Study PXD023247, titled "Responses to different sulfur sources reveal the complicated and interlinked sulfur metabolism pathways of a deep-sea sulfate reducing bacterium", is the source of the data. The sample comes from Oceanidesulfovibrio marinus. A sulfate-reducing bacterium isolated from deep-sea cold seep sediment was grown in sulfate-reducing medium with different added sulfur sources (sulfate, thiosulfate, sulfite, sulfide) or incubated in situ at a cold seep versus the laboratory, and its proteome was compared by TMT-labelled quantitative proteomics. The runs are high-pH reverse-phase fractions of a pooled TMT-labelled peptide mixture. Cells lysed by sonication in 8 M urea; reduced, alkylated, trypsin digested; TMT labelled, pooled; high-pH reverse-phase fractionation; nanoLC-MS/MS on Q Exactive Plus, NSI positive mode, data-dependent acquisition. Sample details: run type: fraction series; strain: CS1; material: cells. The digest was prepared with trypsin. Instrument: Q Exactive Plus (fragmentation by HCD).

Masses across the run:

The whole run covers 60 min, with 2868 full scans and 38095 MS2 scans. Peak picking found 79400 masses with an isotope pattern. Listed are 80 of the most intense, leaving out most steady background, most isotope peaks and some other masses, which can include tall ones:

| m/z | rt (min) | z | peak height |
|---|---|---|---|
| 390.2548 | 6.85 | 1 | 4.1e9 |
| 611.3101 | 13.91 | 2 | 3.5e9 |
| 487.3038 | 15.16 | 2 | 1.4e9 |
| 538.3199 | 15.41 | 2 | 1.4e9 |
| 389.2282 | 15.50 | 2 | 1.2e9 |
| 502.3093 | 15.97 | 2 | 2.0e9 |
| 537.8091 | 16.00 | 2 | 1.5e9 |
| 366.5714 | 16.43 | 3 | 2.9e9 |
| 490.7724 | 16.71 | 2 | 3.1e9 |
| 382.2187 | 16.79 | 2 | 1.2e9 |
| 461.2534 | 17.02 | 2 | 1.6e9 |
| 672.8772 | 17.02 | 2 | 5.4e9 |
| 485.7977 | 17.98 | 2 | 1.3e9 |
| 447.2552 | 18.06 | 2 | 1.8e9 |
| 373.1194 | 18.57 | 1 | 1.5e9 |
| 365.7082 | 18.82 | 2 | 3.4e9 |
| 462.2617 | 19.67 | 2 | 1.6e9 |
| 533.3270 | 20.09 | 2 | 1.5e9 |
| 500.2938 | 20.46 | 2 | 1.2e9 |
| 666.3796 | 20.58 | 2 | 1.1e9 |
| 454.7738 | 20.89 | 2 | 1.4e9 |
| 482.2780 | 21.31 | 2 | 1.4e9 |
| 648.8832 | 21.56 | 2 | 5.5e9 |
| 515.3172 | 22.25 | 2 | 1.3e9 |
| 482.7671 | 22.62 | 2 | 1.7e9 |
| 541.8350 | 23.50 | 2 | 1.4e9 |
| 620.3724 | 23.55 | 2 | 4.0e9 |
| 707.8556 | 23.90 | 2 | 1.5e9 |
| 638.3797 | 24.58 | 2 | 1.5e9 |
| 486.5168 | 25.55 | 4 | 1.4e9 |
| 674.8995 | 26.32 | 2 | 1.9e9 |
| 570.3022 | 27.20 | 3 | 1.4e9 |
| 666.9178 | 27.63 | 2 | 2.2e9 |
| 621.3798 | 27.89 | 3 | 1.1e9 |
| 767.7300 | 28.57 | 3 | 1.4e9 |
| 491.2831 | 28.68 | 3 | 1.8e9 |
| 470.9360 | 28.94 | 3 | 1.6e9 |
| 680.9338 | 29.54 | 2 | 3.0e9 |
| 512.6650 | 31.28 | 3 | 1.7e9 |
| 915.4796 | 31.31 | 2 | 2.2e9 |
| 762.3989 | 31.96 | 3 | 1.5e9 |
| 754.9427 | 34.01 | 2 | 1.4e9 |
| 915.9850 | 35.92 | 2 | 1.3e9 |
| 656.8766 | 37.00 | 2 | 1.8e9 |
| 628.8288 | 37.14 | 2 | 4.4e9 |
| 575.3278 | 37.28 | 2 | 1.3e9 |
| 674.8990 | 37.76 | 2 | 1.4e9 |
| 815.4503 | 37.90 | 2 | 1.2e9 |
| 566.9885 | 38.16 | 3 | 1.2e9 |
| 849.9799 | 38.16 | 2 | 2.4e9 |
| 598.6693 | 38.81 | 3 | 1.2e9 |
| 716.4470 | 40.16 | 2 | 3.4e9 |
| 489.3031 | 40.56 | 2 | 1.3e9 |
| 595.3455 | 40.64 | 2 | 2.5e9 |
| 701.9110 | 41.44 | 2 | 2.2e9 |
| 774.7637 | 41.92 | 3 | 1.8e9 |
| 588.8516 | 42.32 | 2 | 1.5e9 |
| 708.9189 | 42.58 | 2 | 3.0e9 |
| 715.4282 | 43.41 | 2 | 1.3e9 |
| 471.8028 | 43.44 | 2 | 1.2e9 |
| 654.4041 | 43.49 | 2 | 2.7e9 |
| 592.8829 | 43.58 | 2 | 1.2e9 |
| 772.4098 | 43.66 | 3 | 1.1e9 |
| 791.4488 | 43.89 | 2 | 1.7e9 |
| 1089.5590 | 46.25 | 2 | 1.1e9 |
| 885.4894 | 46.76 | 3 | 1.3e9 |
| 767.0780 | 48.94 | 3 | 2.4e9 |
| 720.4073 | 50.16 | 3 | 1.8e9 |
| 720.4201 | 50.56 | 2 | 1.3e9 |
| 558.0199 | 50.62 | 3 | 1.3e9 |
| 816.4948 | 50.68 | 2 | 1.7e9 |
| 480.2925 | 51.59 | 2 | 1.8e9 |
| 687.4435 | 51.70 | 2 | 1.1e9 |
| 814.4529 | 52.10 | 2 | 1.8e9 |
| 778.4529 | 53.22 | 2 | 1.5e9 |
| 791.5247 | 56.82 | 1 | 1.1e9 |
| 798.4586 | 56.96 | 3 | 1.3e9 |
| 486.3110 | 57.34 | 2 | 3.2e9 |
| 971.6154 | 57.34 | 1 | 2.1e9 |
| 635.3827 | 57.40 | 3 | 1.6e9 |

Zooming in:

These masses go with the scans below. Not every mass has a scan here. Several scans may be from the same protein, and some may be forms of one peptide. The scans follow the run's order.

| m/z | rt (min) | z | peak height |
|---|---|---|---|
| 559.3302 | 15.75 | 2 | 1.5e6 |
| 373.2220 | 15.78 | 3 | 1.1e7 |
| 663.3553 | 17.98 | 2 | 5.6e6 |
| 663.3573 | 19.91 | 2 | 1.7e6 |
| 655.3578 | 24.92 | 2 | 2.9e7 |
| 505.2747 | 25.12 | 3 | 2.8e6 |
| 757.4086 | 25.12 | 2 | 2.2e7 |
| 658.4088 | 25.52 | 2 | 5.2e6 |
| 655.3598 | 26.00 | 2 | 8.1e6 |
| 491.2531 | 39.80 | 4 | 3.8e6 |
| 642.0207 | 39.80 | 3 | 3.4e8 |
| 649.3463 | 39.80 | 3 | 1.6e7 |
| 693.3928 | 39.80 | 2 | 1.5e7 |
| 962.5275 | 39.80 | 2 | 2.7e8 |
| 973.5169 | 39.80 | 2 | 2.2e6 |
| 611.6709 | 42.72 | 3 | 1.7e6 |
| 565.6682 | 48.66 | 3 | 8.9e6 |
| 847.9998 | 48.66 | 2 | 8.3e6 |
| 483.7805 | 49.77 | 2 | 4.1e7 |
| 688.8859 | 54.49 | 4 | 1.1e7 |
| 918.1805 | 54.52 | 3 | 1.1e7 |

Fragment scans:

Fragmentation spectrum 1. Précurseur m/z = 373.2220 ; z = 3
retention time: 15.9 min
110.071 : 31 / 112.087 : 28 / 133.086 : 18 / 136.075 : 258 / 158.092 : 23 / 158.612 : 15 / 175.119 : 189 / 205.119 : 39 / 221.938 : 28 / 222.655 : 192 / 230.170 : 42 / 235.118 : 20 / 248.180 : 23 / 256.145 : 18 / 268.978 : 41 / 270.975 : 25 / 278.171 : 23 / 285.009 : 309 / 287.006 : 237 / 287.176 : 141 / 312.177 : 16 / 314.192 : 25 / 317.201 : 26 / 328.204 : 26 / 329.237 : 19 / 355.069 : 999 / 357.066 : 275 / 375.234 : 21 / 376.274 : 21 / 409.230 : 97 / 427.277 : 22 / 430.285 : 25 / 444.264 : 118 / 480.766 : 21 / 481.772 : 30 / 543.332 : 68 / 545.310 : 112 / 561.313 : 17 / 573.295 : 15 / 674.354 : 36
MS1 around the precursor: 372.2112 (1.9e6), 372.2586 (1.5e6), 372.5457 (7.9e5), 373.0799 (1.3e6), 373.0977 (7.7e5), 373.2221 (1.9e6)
Fragment annotation: 175.119 = y1 +R | 222.655 = y3²⁺ +IR | 287.176 = y4²⁺ +E | 317.201 = b1 +[TMT6plex]-S | 430.285 = b2 +L | 545.310 = b3 +D | 674.354 = b4 +E | 158.092 = y1-NH3 | 314.192 = y2-NH3 | 427.277 = y3-NH3 | 278.171 = y4-H2O²⁺ | 112.087 = imm(R-NH3) | 230.170 = whole tag
Plausible peptides:
1. [TMT6plex]-SLDEIRR [85%]
2. anything else [15%]
Source protein: DNA-directed RNA polymerase subunit alpha (rpoA, A0A6P1ZEJ3)

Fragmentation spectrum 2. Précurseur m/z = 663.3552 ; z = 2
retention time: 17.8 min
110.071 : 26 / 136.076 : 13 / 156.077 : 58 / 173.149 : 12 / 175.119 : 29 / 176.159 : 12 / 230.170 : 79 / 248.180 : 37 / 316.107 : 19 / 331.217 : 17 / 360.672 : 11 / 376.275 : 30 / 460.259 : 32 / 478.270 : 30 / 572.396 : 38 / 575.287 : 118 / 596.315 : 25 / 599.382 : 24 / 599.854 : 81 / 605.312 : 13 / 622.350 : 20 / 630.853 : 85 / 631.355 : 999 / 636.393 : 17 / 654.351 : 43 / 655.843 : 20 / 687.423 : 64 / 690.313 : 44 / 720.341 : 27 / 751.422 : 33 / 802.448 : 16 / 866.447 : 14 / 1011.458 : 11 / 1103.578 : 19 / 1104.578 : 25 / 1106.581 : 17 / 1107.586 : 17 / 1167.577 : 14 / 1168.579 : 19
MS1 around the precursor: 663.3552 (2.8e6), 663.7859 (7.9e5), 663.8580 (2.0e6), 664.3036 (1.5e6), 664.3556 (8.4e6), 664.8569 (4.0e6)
Fragment annotation: 376.275 = y1 +K[TMT6plex] | 636.393 = y3 +M[Oxidation]L | 751.422 = y4 +D | 866.447 = y5 +N[Deamidated] | 331.217 = b1 +[TMT6plex]-T | 460.259 = b2 +E | 575.287 = b3 +N[Deamidated] | 690.313 = b4 +D | 572.396 = y3-CH4SO | 687.423 = y4-CH4SO | 802.448 = y5-CH4SO | 631.355 = precursor-CH4SO²⁺ | 654.351 = precursor-H2O²⁺ | 230.170 = whole tag
Plausible peptides:
1. [TMT6plex]-TEN[Deamidated]DM[Oxidation]LK[TMT6plex] [99%]
Source protein: DNA-directed RNA polymerase subunit alpha (rpoA, A0A6P1ZEJ3)

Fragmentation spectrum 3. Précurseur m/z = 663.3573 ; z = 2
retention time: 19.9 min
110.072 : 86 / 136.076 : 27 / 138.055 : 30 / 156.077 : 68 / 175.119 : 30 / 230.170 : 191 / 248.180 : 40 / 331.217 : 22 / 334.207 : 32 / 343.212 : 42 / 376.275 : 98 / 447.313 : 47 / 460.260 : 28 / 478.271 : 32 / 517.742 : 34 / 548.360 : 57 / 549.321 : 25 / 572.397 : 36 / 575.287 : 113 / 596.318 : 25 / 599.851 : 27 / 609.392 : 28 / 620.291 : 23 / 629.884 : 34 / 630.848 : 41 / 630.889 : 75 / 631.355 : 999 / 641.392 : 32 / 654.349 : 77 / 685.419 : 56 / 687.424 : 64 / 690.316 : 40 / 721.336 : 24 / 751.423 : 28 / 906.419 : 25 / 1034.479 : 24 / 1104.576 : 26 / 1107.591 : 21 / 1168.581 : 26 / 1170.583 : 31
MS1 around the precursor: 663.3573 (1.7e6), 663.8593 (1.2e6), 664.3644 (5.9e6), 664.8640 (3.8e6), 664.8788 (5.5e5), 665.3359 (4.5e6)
Same precursor as scan 2, but 2 min later. The peaks in common include that scan's b1, b2, b3, b4, y1 and y4.
Fragment annotation: 376.275 = y1 +K[TMT6plex] | 751.423 = y4 +DM[Oxidation]L | 331.217 = b1 +[TMT6plex]-T | 460.260 = b2 +E | 575.287 = b3 +N[Deamidated] | 690.316 = b4 +D | 572.397 = y3-CH4SO | 687.424 = y4-CH4SO | 631.355 = precursor-CH4SO²⁺ | 654.349 = precursor-H2O²⁺ | 230.170 = whole tag
Plausible peptides:
1. [TMT6plex]-TEN[Deamidated]DM[Oxidation]LK[TMT6plex] [70%]
2. anything else [30%]
Source protein: DNA-directed RNA polymerase subunit alpha (rpoA, A0A6P1ZEJ3), if the peptide is right

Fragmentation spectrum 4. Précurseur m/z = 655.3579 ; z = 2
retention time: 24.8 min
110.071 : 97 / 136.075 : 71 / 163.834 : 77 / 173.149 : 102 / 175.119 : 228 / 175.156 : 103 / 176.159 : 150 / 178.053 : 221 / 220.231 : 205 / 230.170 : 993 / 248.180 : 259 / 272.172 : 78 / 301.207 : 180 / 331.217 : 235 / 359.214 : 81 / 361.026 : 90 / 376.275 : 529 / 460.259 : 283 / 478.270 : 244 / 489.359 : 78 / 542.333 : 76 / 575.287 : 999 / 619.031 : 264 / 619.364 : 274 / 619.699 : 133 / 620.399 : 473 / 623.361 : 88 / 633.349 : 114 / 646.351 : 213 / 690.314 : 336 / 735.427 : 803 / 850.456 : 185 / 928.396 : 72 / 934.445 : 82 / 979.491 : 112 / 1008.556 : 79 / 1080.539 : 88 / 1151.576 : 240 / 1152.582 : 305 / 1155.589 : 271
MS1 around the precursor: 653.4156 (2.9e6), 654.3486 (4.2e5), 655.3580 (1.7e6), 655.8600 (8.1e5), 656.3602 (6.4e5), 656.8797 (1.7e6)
Relative to scan 2, this peptide measures about 15.99 Da lighter. Shared peaks include scan 2's b1, b2, b3, b4 and y1. Shifted by that mass: scan 2's y3 to 620.399, y4 to 735.427, y5 to 850.456.
Fragment annotation: 376.275 = y1 +K[TMT6plex] | 489.359 = y2 +L | 620.399 = y3 +M | 735.427 = y4 +D | 850.456 = y5 +N[Deamidated] | 979.491 = y6 +E | 331.217 = b1 +[TMT6plex]-T | 460.259 = b2 +E | 575.287 = b3 +N[Deamidated] | 690.314 = b4 +D | 934.445 = b6 +ML | 359.214 = y4-H2O²⁺ | 646.351 = precursor-H2O²⁺ | 230.170 = whole tag
Plausible peptides:
1. [TMT6plex]-TEN[Deamidated]DMLK[TMT6plex] [99%]
Source protein: DNA-directed RNA polymerase subunit alpha (rpoA, A0A6P1ZEJ3)

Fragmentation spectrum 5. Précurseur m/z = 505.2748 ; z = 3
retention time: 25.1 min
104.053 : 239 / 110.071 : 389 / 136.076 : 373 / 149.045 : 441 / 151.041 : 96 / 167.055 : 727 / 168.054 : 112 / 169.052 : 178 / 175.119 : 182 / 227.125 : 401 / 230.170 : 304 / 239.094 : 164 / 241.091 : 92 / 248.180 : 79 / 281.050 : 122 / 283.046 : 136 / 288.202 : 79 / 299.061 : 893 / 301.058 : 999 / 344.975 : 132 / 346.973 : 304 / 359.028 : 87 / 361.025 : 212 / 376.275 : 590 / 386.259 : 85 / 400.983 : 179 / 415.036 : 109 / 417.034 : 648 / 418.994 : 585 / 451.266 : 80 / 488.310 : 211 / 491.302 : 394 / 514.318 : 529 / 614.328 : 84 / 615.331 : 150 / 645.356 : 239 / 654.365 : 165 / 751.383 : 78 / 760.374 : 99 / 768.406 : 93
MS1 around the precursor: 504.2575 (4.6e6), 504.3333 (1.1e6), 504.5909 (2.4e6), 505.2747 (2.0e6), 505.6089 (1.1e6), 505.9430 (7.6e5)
Fragment annotation: 376.275 = y1 +K[TMT6plex] | 491.302 = y2 +D | 654.365 = y3 +Y | 768.406 = y4 +N | 386.259 = b2 +[TMT6plex]-VG | 514.318 = b3 +Q | 645.356 = b4 +M | 751.383 = y4-NH3 | 104.053 = imm(M) | 136.076 = imm(Y) | 230.170 = whole tag
Plausible peptides:
1. [TMT6plex]-VGQMTNYDK[TMT6plex] [99%]
Source protein: DNA-directed RNA polymerase subunit alpha (rpoA, A0A6P1ZEJ3)

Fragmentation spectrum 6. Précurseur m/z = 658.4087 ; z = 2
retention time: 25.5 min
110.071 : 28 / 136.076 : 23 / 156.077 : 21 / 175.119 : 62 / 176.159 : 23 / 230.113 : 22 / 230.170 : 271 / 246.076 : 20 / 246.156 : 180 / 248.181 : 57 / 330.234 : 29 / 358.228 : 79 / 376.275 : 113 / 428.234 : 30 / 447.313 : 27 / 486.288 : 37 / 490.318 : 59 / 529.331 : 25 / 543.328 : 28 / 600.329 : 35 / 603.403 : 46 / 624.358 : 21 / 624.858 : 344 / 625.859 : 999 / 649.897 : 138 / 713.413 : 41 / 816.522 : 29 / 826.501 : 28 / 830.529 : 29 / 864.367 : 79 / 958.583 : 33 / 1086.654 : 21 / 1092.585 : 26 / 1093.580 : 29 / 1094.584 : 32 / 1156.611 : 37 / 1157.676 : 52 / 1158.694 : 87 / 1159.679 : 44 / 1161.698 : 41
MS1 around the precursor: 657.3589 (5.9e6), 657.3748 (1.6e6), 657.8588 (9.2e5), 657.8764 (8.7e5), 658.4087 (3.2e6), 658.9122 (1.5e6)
Fragment annotation: 376.275 = y1 +K[TMT6plex] | 490.318 = y2 +N | 603.403 = y3 +L | 830.529 = y5 +NL | 958.583 = y6 +Q | 358.228 = b1 +[TMT6plex]-Q | 486.288 = b2 +Q | 600.329 = b3 +N | 713.413 = b4 +L | 826.501 = b5 +L | 330.234 = a1 | 649.897 = precursor-NH3²⁺ | 230.170 = whole tag
Plausible peptides:
1. [TMT6plex]-QQNLLNK[TMT6plex] [99%]
Source protein: DUF2802 domain-containing protein (DQK91_19710, A0A6P1ZFF8)

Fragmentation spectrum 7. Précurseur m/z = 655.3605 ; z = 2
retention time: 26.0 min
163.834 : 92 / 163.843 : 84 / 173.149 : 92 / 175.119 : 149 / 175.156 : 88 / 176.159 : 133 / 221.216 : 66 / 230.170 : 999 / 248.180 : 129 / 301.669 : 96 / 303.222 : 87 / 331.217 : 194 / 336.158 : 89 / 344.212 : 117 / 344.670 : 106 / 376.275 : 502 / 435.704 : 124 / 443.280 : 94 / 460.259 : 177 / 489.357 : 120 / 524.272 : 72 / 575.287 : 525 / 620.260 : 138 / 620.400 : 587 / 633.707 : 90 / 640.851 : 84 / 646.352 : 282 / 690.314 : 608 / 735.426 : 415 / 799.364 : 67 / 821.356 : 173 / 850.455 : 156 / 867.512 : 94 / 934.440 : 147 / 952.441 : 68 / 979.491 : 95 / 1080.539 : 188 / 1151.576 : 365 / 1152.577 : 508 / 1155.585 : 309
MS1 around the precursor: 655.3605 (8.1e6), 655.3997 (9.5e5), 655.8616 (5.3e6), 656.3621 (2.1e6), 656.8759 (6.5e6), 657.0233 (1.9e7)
Same precursor as scan 4. The peaks in common include scan 4's b4, b6, y1, y2, y3, y4, y5 and y6.
Fragment annotation: 376.275 = y1 +K[TMT6plex] | 489.357 = y2 +L | 620.400 = y3 +M | 735.426 = y4 +D | 850.455 = y5 +N[Deamidated] | 979.491 = y6 +E | 331.217 = b1 +[TMT6plex]-T | 460.259 = b2 +E | 575.287 = b3 +N[Deamidated] | 690.314 = b4 +D | 821.356 = b5 +M | 934.440 = b6 +L | 303.222 = a1 | 646.352 = precursor-H2O²⁺ | 230.170 = whole tag
Plausible peptides:
1. [TMT6plex]-TEN[Deamidated]DMLK[TMT6plex] [99%]
Source protein: DNA-directed RNA polymerase subunit alpha (rpoA, A0A6P1ZEJ3)

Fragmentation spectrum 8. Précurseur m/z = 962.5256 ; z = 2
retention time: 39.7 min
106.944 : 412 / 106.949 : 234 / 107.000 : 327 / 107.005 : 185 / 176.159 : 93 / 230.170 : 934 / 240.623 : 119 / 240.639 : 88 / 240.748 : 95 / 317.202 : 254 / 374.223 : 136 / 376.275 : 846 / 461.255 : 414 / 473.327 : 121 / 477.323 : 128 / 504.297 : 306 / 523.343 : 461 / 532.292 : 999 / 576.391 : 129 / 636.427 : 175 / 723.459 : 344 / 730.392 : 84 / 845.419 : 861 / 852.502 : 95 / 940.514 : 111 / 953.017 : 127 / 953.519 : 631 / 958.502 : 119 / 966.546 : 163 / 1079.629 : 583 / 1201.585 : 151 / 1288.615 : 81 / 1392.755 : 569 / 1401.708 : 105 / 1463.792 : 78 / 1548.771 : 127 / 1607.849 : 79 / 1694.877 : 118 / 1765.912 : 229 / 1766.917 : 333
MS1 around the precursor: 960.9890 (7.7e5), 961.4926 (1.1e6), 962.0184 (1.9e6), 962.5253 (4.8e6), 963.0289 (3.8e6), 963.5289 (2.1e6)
Fragment annotation: 376.275 = y1 +K[TMT6plex] | 523.343 = y2 +F | 636.427 = y3 +L | 723.459 = y4 +S | 852.502 = y5 +E | 966.546 = y6 +N | 1079.629 = y7 +L | 1392.755 = y10 +PTD | 1463.792 = y11 +A | 1607.849 = y13 +GS | 317.202 = b1 +[TMT6plex]-S | 374.223 = b2 +G | 461.255 = b3 +S | 532.292 = b4 +A | 730.392 = b6 +PT | 845.419 = b7 +D | 958.502 = b8 +L | 1201.585 = b10 +NE | 1288.615 = b11 +S | 1401.708 = b12 +L | 1548.771 = b13 +F | 504.297 = a4 | 953.519 = precursor-H2O²⁺ | 230.170 = whole tag
Plausible peptides:
1. [TMT6plex]-SGSAPTDLNESLFK[TMT6plex] [99%]
Source protein: DNA-directed RNA polymerase subunit alpha (rpoA, A0A6P1ZEJ3)

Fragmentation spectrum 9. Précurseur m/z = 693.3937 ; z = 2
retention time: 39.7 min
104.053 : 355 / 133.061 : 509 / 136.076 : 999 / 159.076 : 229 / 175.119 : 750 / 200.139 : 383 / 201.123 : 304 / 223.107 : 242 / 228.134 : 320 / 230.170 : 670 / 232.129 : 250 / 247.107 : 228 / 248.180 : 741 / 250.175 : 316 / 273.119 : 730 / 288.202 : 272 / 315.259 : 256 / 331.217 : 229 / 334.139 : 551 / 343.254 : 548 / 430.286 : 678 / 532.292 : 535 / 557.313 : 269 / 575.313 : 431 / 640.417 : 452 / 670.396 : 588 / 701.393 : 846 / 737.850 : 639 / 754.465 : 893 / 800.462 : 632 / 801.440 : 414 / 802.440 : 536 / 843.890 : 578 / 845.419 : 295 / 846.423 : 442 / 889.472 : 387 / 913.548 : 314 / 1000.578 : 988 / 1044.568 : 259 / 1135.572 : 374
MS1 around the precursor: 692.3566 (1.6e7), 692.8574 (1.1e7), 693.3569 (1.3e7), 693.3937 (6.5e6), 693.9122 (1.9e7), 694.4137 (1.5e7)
Fragment annotation: 175.119 = y1 +R | 701.393 = y6 | 800.462 = y7 +V | 913.548 = y8 +L | 1000.578 = y9 +S | 159.076 = b2 +SA | 273.119 = b3 +N
Plausible peptides:
1. SANISLVGELVQR [99%]
Source protein: DNA-directed RNA polymerase subunit alpha (rpoA, A0A6P1ZEJ3)

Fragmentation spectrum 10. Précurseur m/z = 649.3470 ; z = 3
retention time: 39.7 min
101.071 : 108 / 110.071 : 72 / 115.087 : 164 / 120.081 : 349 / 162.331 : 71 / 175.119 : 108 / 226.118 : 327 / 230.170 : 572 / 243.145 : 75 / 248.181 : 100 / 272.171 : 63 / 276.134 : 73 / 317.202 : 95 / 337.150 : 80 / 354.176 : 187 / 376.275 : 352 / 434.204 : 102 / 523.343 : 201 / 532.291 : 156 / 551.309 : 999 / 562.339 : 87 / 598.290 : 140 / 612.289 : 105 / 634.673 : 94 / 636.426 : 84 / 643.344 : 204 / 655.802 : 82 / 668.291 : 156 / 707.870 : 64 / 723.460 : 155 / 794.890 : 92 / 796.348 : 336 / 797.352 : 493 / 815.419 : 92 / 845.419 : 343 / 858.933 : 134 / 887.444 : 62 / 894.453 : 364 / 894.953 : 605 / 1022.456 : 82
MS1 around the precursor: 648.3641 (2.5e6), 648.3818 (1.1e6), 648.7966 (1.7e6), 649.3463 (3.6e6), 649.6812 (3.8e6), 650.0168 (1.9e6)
Fragment annotation: nothing assigned
Plausible peptides: not identified

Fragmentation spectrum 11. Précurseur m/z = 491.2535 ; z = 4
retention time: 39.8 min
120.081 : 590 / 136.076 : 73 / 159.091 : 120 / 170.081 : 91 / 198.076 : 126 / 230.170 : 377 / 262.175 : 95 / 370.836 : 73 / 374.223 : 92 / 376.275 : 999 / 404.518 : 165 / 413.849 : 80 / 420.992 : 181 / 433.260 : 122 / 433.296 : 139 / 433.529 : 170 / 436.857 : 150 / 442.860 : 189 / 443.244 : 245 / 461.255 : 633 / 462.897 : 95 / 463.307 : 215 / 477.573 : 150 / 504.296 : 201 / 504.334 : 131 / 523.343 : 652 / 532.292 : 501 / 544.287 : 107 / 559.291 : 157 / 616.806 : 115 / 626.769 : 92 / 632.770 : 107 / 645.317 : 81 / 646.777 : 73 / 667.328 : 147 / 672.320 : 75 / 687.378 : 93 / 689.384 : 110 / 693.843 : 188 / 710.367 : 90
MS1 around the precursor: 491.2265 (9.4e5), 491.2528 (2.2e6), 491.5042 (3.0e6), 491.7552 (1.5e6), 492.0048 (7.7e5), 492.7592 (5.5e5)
Against scan 8, the neutral mass is about 37.95 Da heavier. Shared peaks include that scan's b2, b3, b4, y1 and y2.
Fragment annotation: 376.275 = y1 +K[TMT6plex] | 523.343 = y2 +F | 262.175 = y2²⁺ | 559.291 = y7²⁺ | 616.806 = y8²⁺ +D | 667.328 = y9²⁺ +T | 374.223 = b2 +[TMT6plex]-SG | 461.255 = b3 +S | 532.292 = b4 +A | 443.244 = b3-H2O | 433.260 = a3 | 504.296 = a4 | 120.081 = imm(F) | 230.170 = whole tag
Plausible peptides:
1. [TMT6plex]-SGSAPTDLNESLFK[TMT6plex] + a calcium ion in place of two protons (+37.947 Da) (site open) [90%]
Source protein: DNA-directed RNA polymerase subunit alpha (rpoA, A0A6P1ZEJ3)

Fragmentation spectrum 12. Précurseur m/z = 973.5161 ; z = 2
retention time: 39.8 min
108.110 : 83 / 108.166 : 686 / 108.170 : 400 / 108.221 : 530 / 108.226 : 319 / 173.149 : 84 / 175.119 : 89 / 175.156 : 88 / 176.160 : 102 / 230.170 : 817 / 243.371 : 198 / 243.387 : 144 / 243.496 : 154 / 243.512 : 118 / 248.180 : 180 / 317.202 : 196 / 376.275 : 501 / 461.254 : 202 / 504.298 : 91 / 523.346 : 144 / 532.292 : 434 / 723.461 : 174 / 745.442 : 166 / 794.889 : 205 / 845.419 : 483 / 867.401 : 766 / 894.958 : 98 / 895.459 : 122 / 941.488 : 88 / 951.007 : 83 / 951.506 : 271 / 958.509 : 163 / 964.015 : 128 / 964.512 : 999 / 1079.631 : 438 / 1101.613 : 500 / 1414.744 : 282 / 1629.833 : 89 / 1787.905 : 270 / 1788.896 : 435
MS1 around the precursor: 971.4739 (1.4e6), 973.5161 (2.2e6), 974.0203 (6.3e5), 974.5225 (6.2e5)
Relative to scan 8, this peptide measures about 21.98 Da heavier. The peaks in common include scan 8's b1, b3, b4, b7, b8, y1, y2 and y4. Shifted by that mass: that scan's y7 to 1101.613, y10 to 1414.744, y13 to 1629.833.
Fragment annotation: 376.275 = y1 +K[TMT6plex] | 523.346 = y2 +F | 723.461 = y4 +SL | 1101.613 = y7 +LNE[Cation:Na] | 1414.744 = y10 +PTD | 1629.833 = y13 +GSA | 317.202 = b1 +[TMT6plex]-S | 461.254 = b3 +GS | 532.292 = b4 +A | 845.419 = b7 +PTD | 958.509 = b8 +L | 504.298 = a4 | 964.512 = precursor-H2O²⁺ | 230.170 = whole tag
Plausible peptides:
1. [TMT6plex]-SGSAPTDLNESLFK[TMT6plex] with a sodium ion in place of a proton (+21.982 Da); the site is not settled [90%]
Source protein: DNA-directed RNA polymerase subunit alpha (rpoA, A0A6P1ZEJ3)

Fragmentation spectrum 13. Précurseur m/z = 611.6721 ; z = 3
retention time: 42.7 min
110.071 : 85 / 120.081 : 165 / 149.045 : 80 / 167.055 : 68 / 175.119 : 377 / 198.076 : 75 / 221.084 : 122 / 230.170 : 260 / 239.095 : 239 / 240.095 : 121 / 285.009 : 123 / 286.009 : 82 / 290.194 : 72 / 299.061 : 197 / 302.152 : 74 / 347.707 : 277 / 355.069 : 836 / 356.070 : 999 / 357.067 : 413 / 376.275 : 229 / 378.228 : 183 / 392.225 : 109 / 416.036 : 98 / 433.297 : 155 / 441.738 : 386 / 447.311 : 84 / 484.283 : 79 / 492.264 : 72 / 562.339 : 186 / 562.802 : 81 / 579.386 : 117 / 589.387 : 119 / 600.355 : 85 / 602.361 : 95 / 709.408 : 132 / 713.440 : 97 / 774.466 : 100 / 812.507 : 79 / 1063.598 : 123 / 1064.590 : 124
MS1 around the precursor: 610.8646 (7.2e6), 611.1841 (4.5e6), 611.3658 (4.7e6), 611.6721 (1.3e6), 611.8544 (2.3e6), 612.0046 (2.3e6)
Fragment annotation: 376.275 = y1 +K[TMT6plex] | 562.339 = y3 +GQ[Deamidated] | 709.408 = y4 +F | 579.386 = b3 +[TMT6plex]-VLH | 290.194 = b3²⁺ | 347.707 = b4²⁺ +D | 441.738 = b6²⁺ +MG | 562.802 = b8²⁺ +LE | 302.152 = int(MGL) | 110.071 = imm(H) | 120.081 = imm(F) | 230.170 = whole tag
Plausible peptides:
1. [TMT6plex]-VLHDMGLEFGQ[Deamidated]K[TMT6plex] [95%]
Source protein: DNA-directed RNA polymerase subunit alpha (rpoA, A0A6P1ZEJ3)

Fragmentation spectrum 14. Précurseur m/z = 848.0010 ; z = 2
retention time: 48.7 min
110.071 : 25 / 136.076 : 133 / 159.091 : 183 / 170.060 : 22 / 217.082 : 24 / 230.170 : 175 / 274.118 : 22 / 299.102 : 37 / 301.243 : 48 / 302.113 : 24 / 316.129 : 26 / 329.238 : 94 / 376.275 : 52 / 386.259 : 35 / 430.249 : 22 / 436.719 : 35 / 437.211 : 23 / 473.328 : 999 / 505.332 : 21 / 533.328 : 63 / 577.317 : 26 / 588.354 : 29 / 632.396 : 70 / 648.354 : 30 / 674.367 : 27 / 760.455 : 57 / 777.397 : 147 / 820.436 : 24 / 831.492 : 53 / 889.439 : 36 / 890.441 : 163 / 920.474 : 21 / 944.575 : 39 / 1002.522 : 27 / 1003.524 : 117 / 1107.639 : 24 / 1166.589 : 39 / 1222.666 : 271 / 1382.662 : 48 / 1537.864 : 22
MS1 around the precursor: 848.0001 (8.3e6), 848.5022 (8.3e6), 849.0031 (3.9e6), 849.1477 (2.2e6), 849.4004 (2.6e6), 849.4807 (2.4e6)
Fragment annotation: 376.275 = y1 +K[TMT6plex] | 473.328 = y2 +P | 588.354 = y3 +D | 329.238 = b1 +[TMT6plex]-V | 386.259 = b2 +G | 533.328 = b3 +F | 632.396 = b4 +V | 760.455 = b5 +Q | 831.492 = b6 +A | 944.575 = b7 +L | 1107.639 = b8 +Y | 1222.666 = b9 +D | 301.243 = a1 | 505.332 = a3 | 136.076 = imm(Y) | 230.170 = whole tag
Plausible peptides:
1. [TMT6plex]-VGFVQALYDPK[TMT6plex] [99%]
Source protein: Xanthine dehydrogenase family protein molybdopterin-binding subunit (E8L03_08220, A0ABX6NE80)

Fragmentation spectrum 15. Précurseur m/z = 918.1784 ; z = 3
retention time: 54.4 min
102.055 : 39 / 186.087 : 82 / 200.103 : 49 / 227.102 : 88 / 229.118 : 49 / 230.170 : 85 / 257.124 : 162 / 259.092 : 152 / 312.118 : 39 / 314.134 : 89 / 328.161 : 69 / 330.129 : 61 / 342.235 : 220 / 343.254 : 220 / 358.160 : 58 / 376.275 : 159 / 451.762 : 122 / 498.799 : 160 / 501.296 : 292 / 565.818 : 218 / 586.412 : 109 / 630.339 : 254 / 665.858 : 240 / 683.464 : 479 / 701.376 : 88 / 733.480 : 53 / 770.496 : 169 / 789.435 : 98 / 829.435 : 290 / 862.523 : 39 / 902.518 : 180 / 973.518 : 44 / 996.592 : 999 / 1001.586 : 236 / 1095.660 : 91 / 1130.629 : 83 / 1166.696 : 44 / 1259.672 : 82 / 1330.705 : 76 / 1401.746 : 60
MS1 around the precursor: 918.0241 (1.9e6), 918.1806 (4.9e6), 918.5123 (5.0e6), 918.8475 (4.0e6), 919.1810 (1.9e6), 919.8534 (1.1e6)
Fragment annotation: 376.275 = y1 +K[TMT6plex] | 586.412 = y3 +PL | 683.464 = y4 +P | 342.235 = y4²⁺ | 770.496 = y5 +S | 996.592 = y7 +PE | 498.799 = y7²⁺ | 1095.660 = y8 +V | 1166.696 = y9 +A | 343.254 = b1 +[TMT6plex]-I | 789.435 = b5 | 902.518 = b6 +L | 1001.586 = b7 +V | 1130.629 = b8 +E | 1259.672 = b9 +E | 1330.705 = b10 +A | 1401.746 = b11 +A | 186.087 = int(GQ) | 200.103 = int(QA) | 227.102 = int(PE) | 229.118 = int(VE) | 257.124 = int(AGQ) | 259.092 = int(EE) | 312.118 = int(EEA-H2O) | 314.134 = int(PES) | 328.161 = int(AAGQ) | 330.129 = int(EEA) | 358.160 = int(VEE) | 102.055 = imm(E) | 230.170 = whole tag
Plausible peptides:
1. [TMT6plex]-IPYGELVEEAAGQAVPESPPLK[TMT6plex] [99%]
Source protein: Xanthine dehydrogenase family protein molybdopterin-binding subunit (E8L03_08220, A0ABX6NE80)

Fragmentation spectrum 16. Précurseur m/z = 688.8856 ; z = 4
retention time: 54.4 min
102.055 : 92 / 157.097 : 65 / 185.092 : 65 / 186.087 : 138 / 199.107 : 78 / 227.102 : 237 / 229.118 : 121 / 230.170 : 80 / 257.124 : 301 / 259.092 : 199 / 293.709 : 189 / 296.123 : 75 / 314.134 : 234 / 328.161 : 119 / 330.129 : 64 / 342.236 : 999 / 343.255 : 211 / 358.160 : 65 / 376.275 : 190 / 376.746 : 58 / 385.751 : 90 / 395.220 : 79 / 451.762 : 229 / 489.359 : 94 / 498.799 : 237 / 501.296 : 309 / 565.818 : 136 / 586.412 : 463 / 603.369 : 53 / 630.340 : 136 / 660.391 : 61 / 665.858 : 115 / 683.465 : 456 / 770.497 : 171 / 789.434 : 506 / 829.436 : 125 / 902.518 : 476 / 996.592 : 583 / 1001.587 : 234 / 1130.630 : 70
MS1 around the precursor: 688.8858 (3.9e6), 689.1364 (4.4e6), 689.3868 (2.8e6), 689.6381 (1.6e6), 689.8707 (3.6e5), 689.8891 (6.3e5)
The same neutral mass as scan 15, at another charge and at about the same time. Recurring here: that scan's b8, y1, y3, y4, y4²⁺, y5, y7 and y7²⁺.
Fragment annotation: 376.275 = y1 +K[TMT6plex] | 489.359 = y2 +L | 586.412 = y3 +P | 293.709 = y3²⁺ | 683.465 = y4 +P | 342.236 = y4²⁺ | 770.497 = y5 +S | 385.751 = y5²⁺ | 996.592 = y7 +PE | 498.799 = y7²⁺ | 343.255 = b1 +[TMT6plex]-I | 603.369 = b3 +PY | 660.391 = b4 +G | 789.434 = b5 +E | 902.518 = b6 +L | 1001.587 = b7 +V | 1130.630 = b8 +E | 376.746 = y5-H2O²⁺ | 157.097 = int(SP-CO) | 185.092 = int(SP) | 186.087 = int(GQ) | 199.107 = int(PE-CO) | 227.102 = int(PE) | 229.118 = int(VE) | 257.124 = int(AGQ) | 259.092 = int(EE) | 296.123 = int(PES-H2O) | 314.134 = int(PES) | 328.161 = int(AAGQ) | 330.129 = int(EEA) | 358.160 = int(VEE) | 102.055 = imm(E) | 230.170 = whole tag
Plausible peptides:
1. [TMT6plex]-IPYGELVEEAAGQAVPESPPLK[TMT6plex] [99%]
Source protein: Xanthine dehydrogenase family protein molybdopterin-binding subunit (E8L03_08220, A0ABX6NE80)

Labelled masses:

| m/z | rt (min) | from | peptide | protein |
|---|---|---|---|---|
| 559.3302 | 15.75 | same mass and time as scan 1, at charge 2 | [TMT6plex]-SLDEIRR | rpoA |
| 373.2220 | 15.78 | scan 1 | [TMT6plex]-SLDEIRR | rpoA |
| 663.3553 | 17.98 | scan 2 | [TMT6plex]-TEN[Deamidated]DM[Oxidation]LK[TMT6plex] | rpoA |
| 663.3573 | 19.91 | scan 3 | [TMT6plex]-TEN[Deamidated]DM[Oxidation]LK[TMT6plex] (uncertain) | rpoA, if the peptide is right |
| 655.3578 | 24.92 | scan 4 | [TMT6plex]-TEN[Deamidated]DMLK[TMT6plex] | rpoA |
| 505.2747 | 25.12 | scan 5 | [TMT6plex]-VGQMTNYDK[TMT6plex] | rpoA |
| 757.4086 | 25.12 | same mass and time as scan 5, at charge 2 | [TMT6plex]-VGQMTNYDK[TMT6plex] | rpoA |
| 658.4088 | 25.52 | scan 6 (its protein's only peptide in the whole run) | [TMT6plex]-QQNLLNK[TMT6plex] | DUF2802 domain-containing protein (A0A6P1ZFF8) (rests on one peptide) |
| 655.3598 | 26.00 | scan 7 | [TMT6plex]-TEN[Deamidated]DMLK[TMT6plex] | rpoA |
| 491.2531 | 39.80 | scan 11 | [TMT6plex]-SGSAPTDLNESLFK[TMT6plex] + a calcium ion in place of two protons (+37.947 Da) (site open) | rpoA |
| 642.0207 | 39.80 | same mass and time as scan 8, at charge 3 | [TMT6plex]-SGSAPTDLNESLFK[TMT6plex] | rpoA |
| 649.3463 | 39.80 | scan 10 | no label | - |
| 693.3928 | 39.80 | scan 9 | SANISLVGELVQR | rpoA |
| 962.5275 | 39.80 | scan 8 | [TMT6plex]-SGSAPTDLNESLFK[TMT6plex] | rpoA |
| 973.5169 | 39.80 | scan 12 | [TMT6plex]-SGSAPTDLNESLFK[TMT6plex] plus a sodium ion in place of a proton (+21.982 Da), site not determined | rpoA |
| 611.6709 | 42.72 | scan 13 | [TMT6plex]-VLHDMGLEFGQ[Deamidated]K[TMT6plex] | rpoA |
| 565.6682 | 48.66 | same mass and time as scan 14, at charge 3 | [TMT6plex]-VGFVQALYDPK[TMT6plex] | Xanthine dehydrogenase family protein molybdopterin-binding subunit (A0ABX6NE80) |
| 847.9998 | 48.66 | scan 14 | [TMT6plex]-VGFVQALYDPK[TMT6plex] | Xanthine dehydrogenase family protein molybdopterin-binding subunit (A0ABX6NE80) |
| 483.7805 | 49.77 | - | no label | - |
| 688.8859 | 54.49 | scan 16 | [TMT6plex]-IPYGELVEEAAGQAVPESPPLK[TMT6plex] | Xanthine dehydrogenase family protein molybdopterin-binding subunit (A0ABX6NE80) |
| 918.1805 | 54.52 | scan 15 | [TMT6plex]-IPYGELVEEAAGQAVPESPPLK[TMT6plex] | Xanthine dehydrogenase family protein molybdopterin-binding subunit (A0ABX6NE80) |

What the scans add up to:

- Scans 1, 2, 4, 5, 7, 8, 9, 11, 12 and 13: 6 peptides of DNA-directed RNA polymerase subunit alpha (rpoA, A0A6P1ZEJ3). These scans cover residues 199-207, 252-265, 282-301 and 309-327 of its 347 residues. Scan 3 may belong here too.
- Scans 14, 15 and 16: 2 peptides of Xanthine dehydrogenase family protein molybdopterin-binding subunit (E8L03_08220, A0ABX6NE80). These scans cover residues 79-89 and 153-174 of its 701 residues.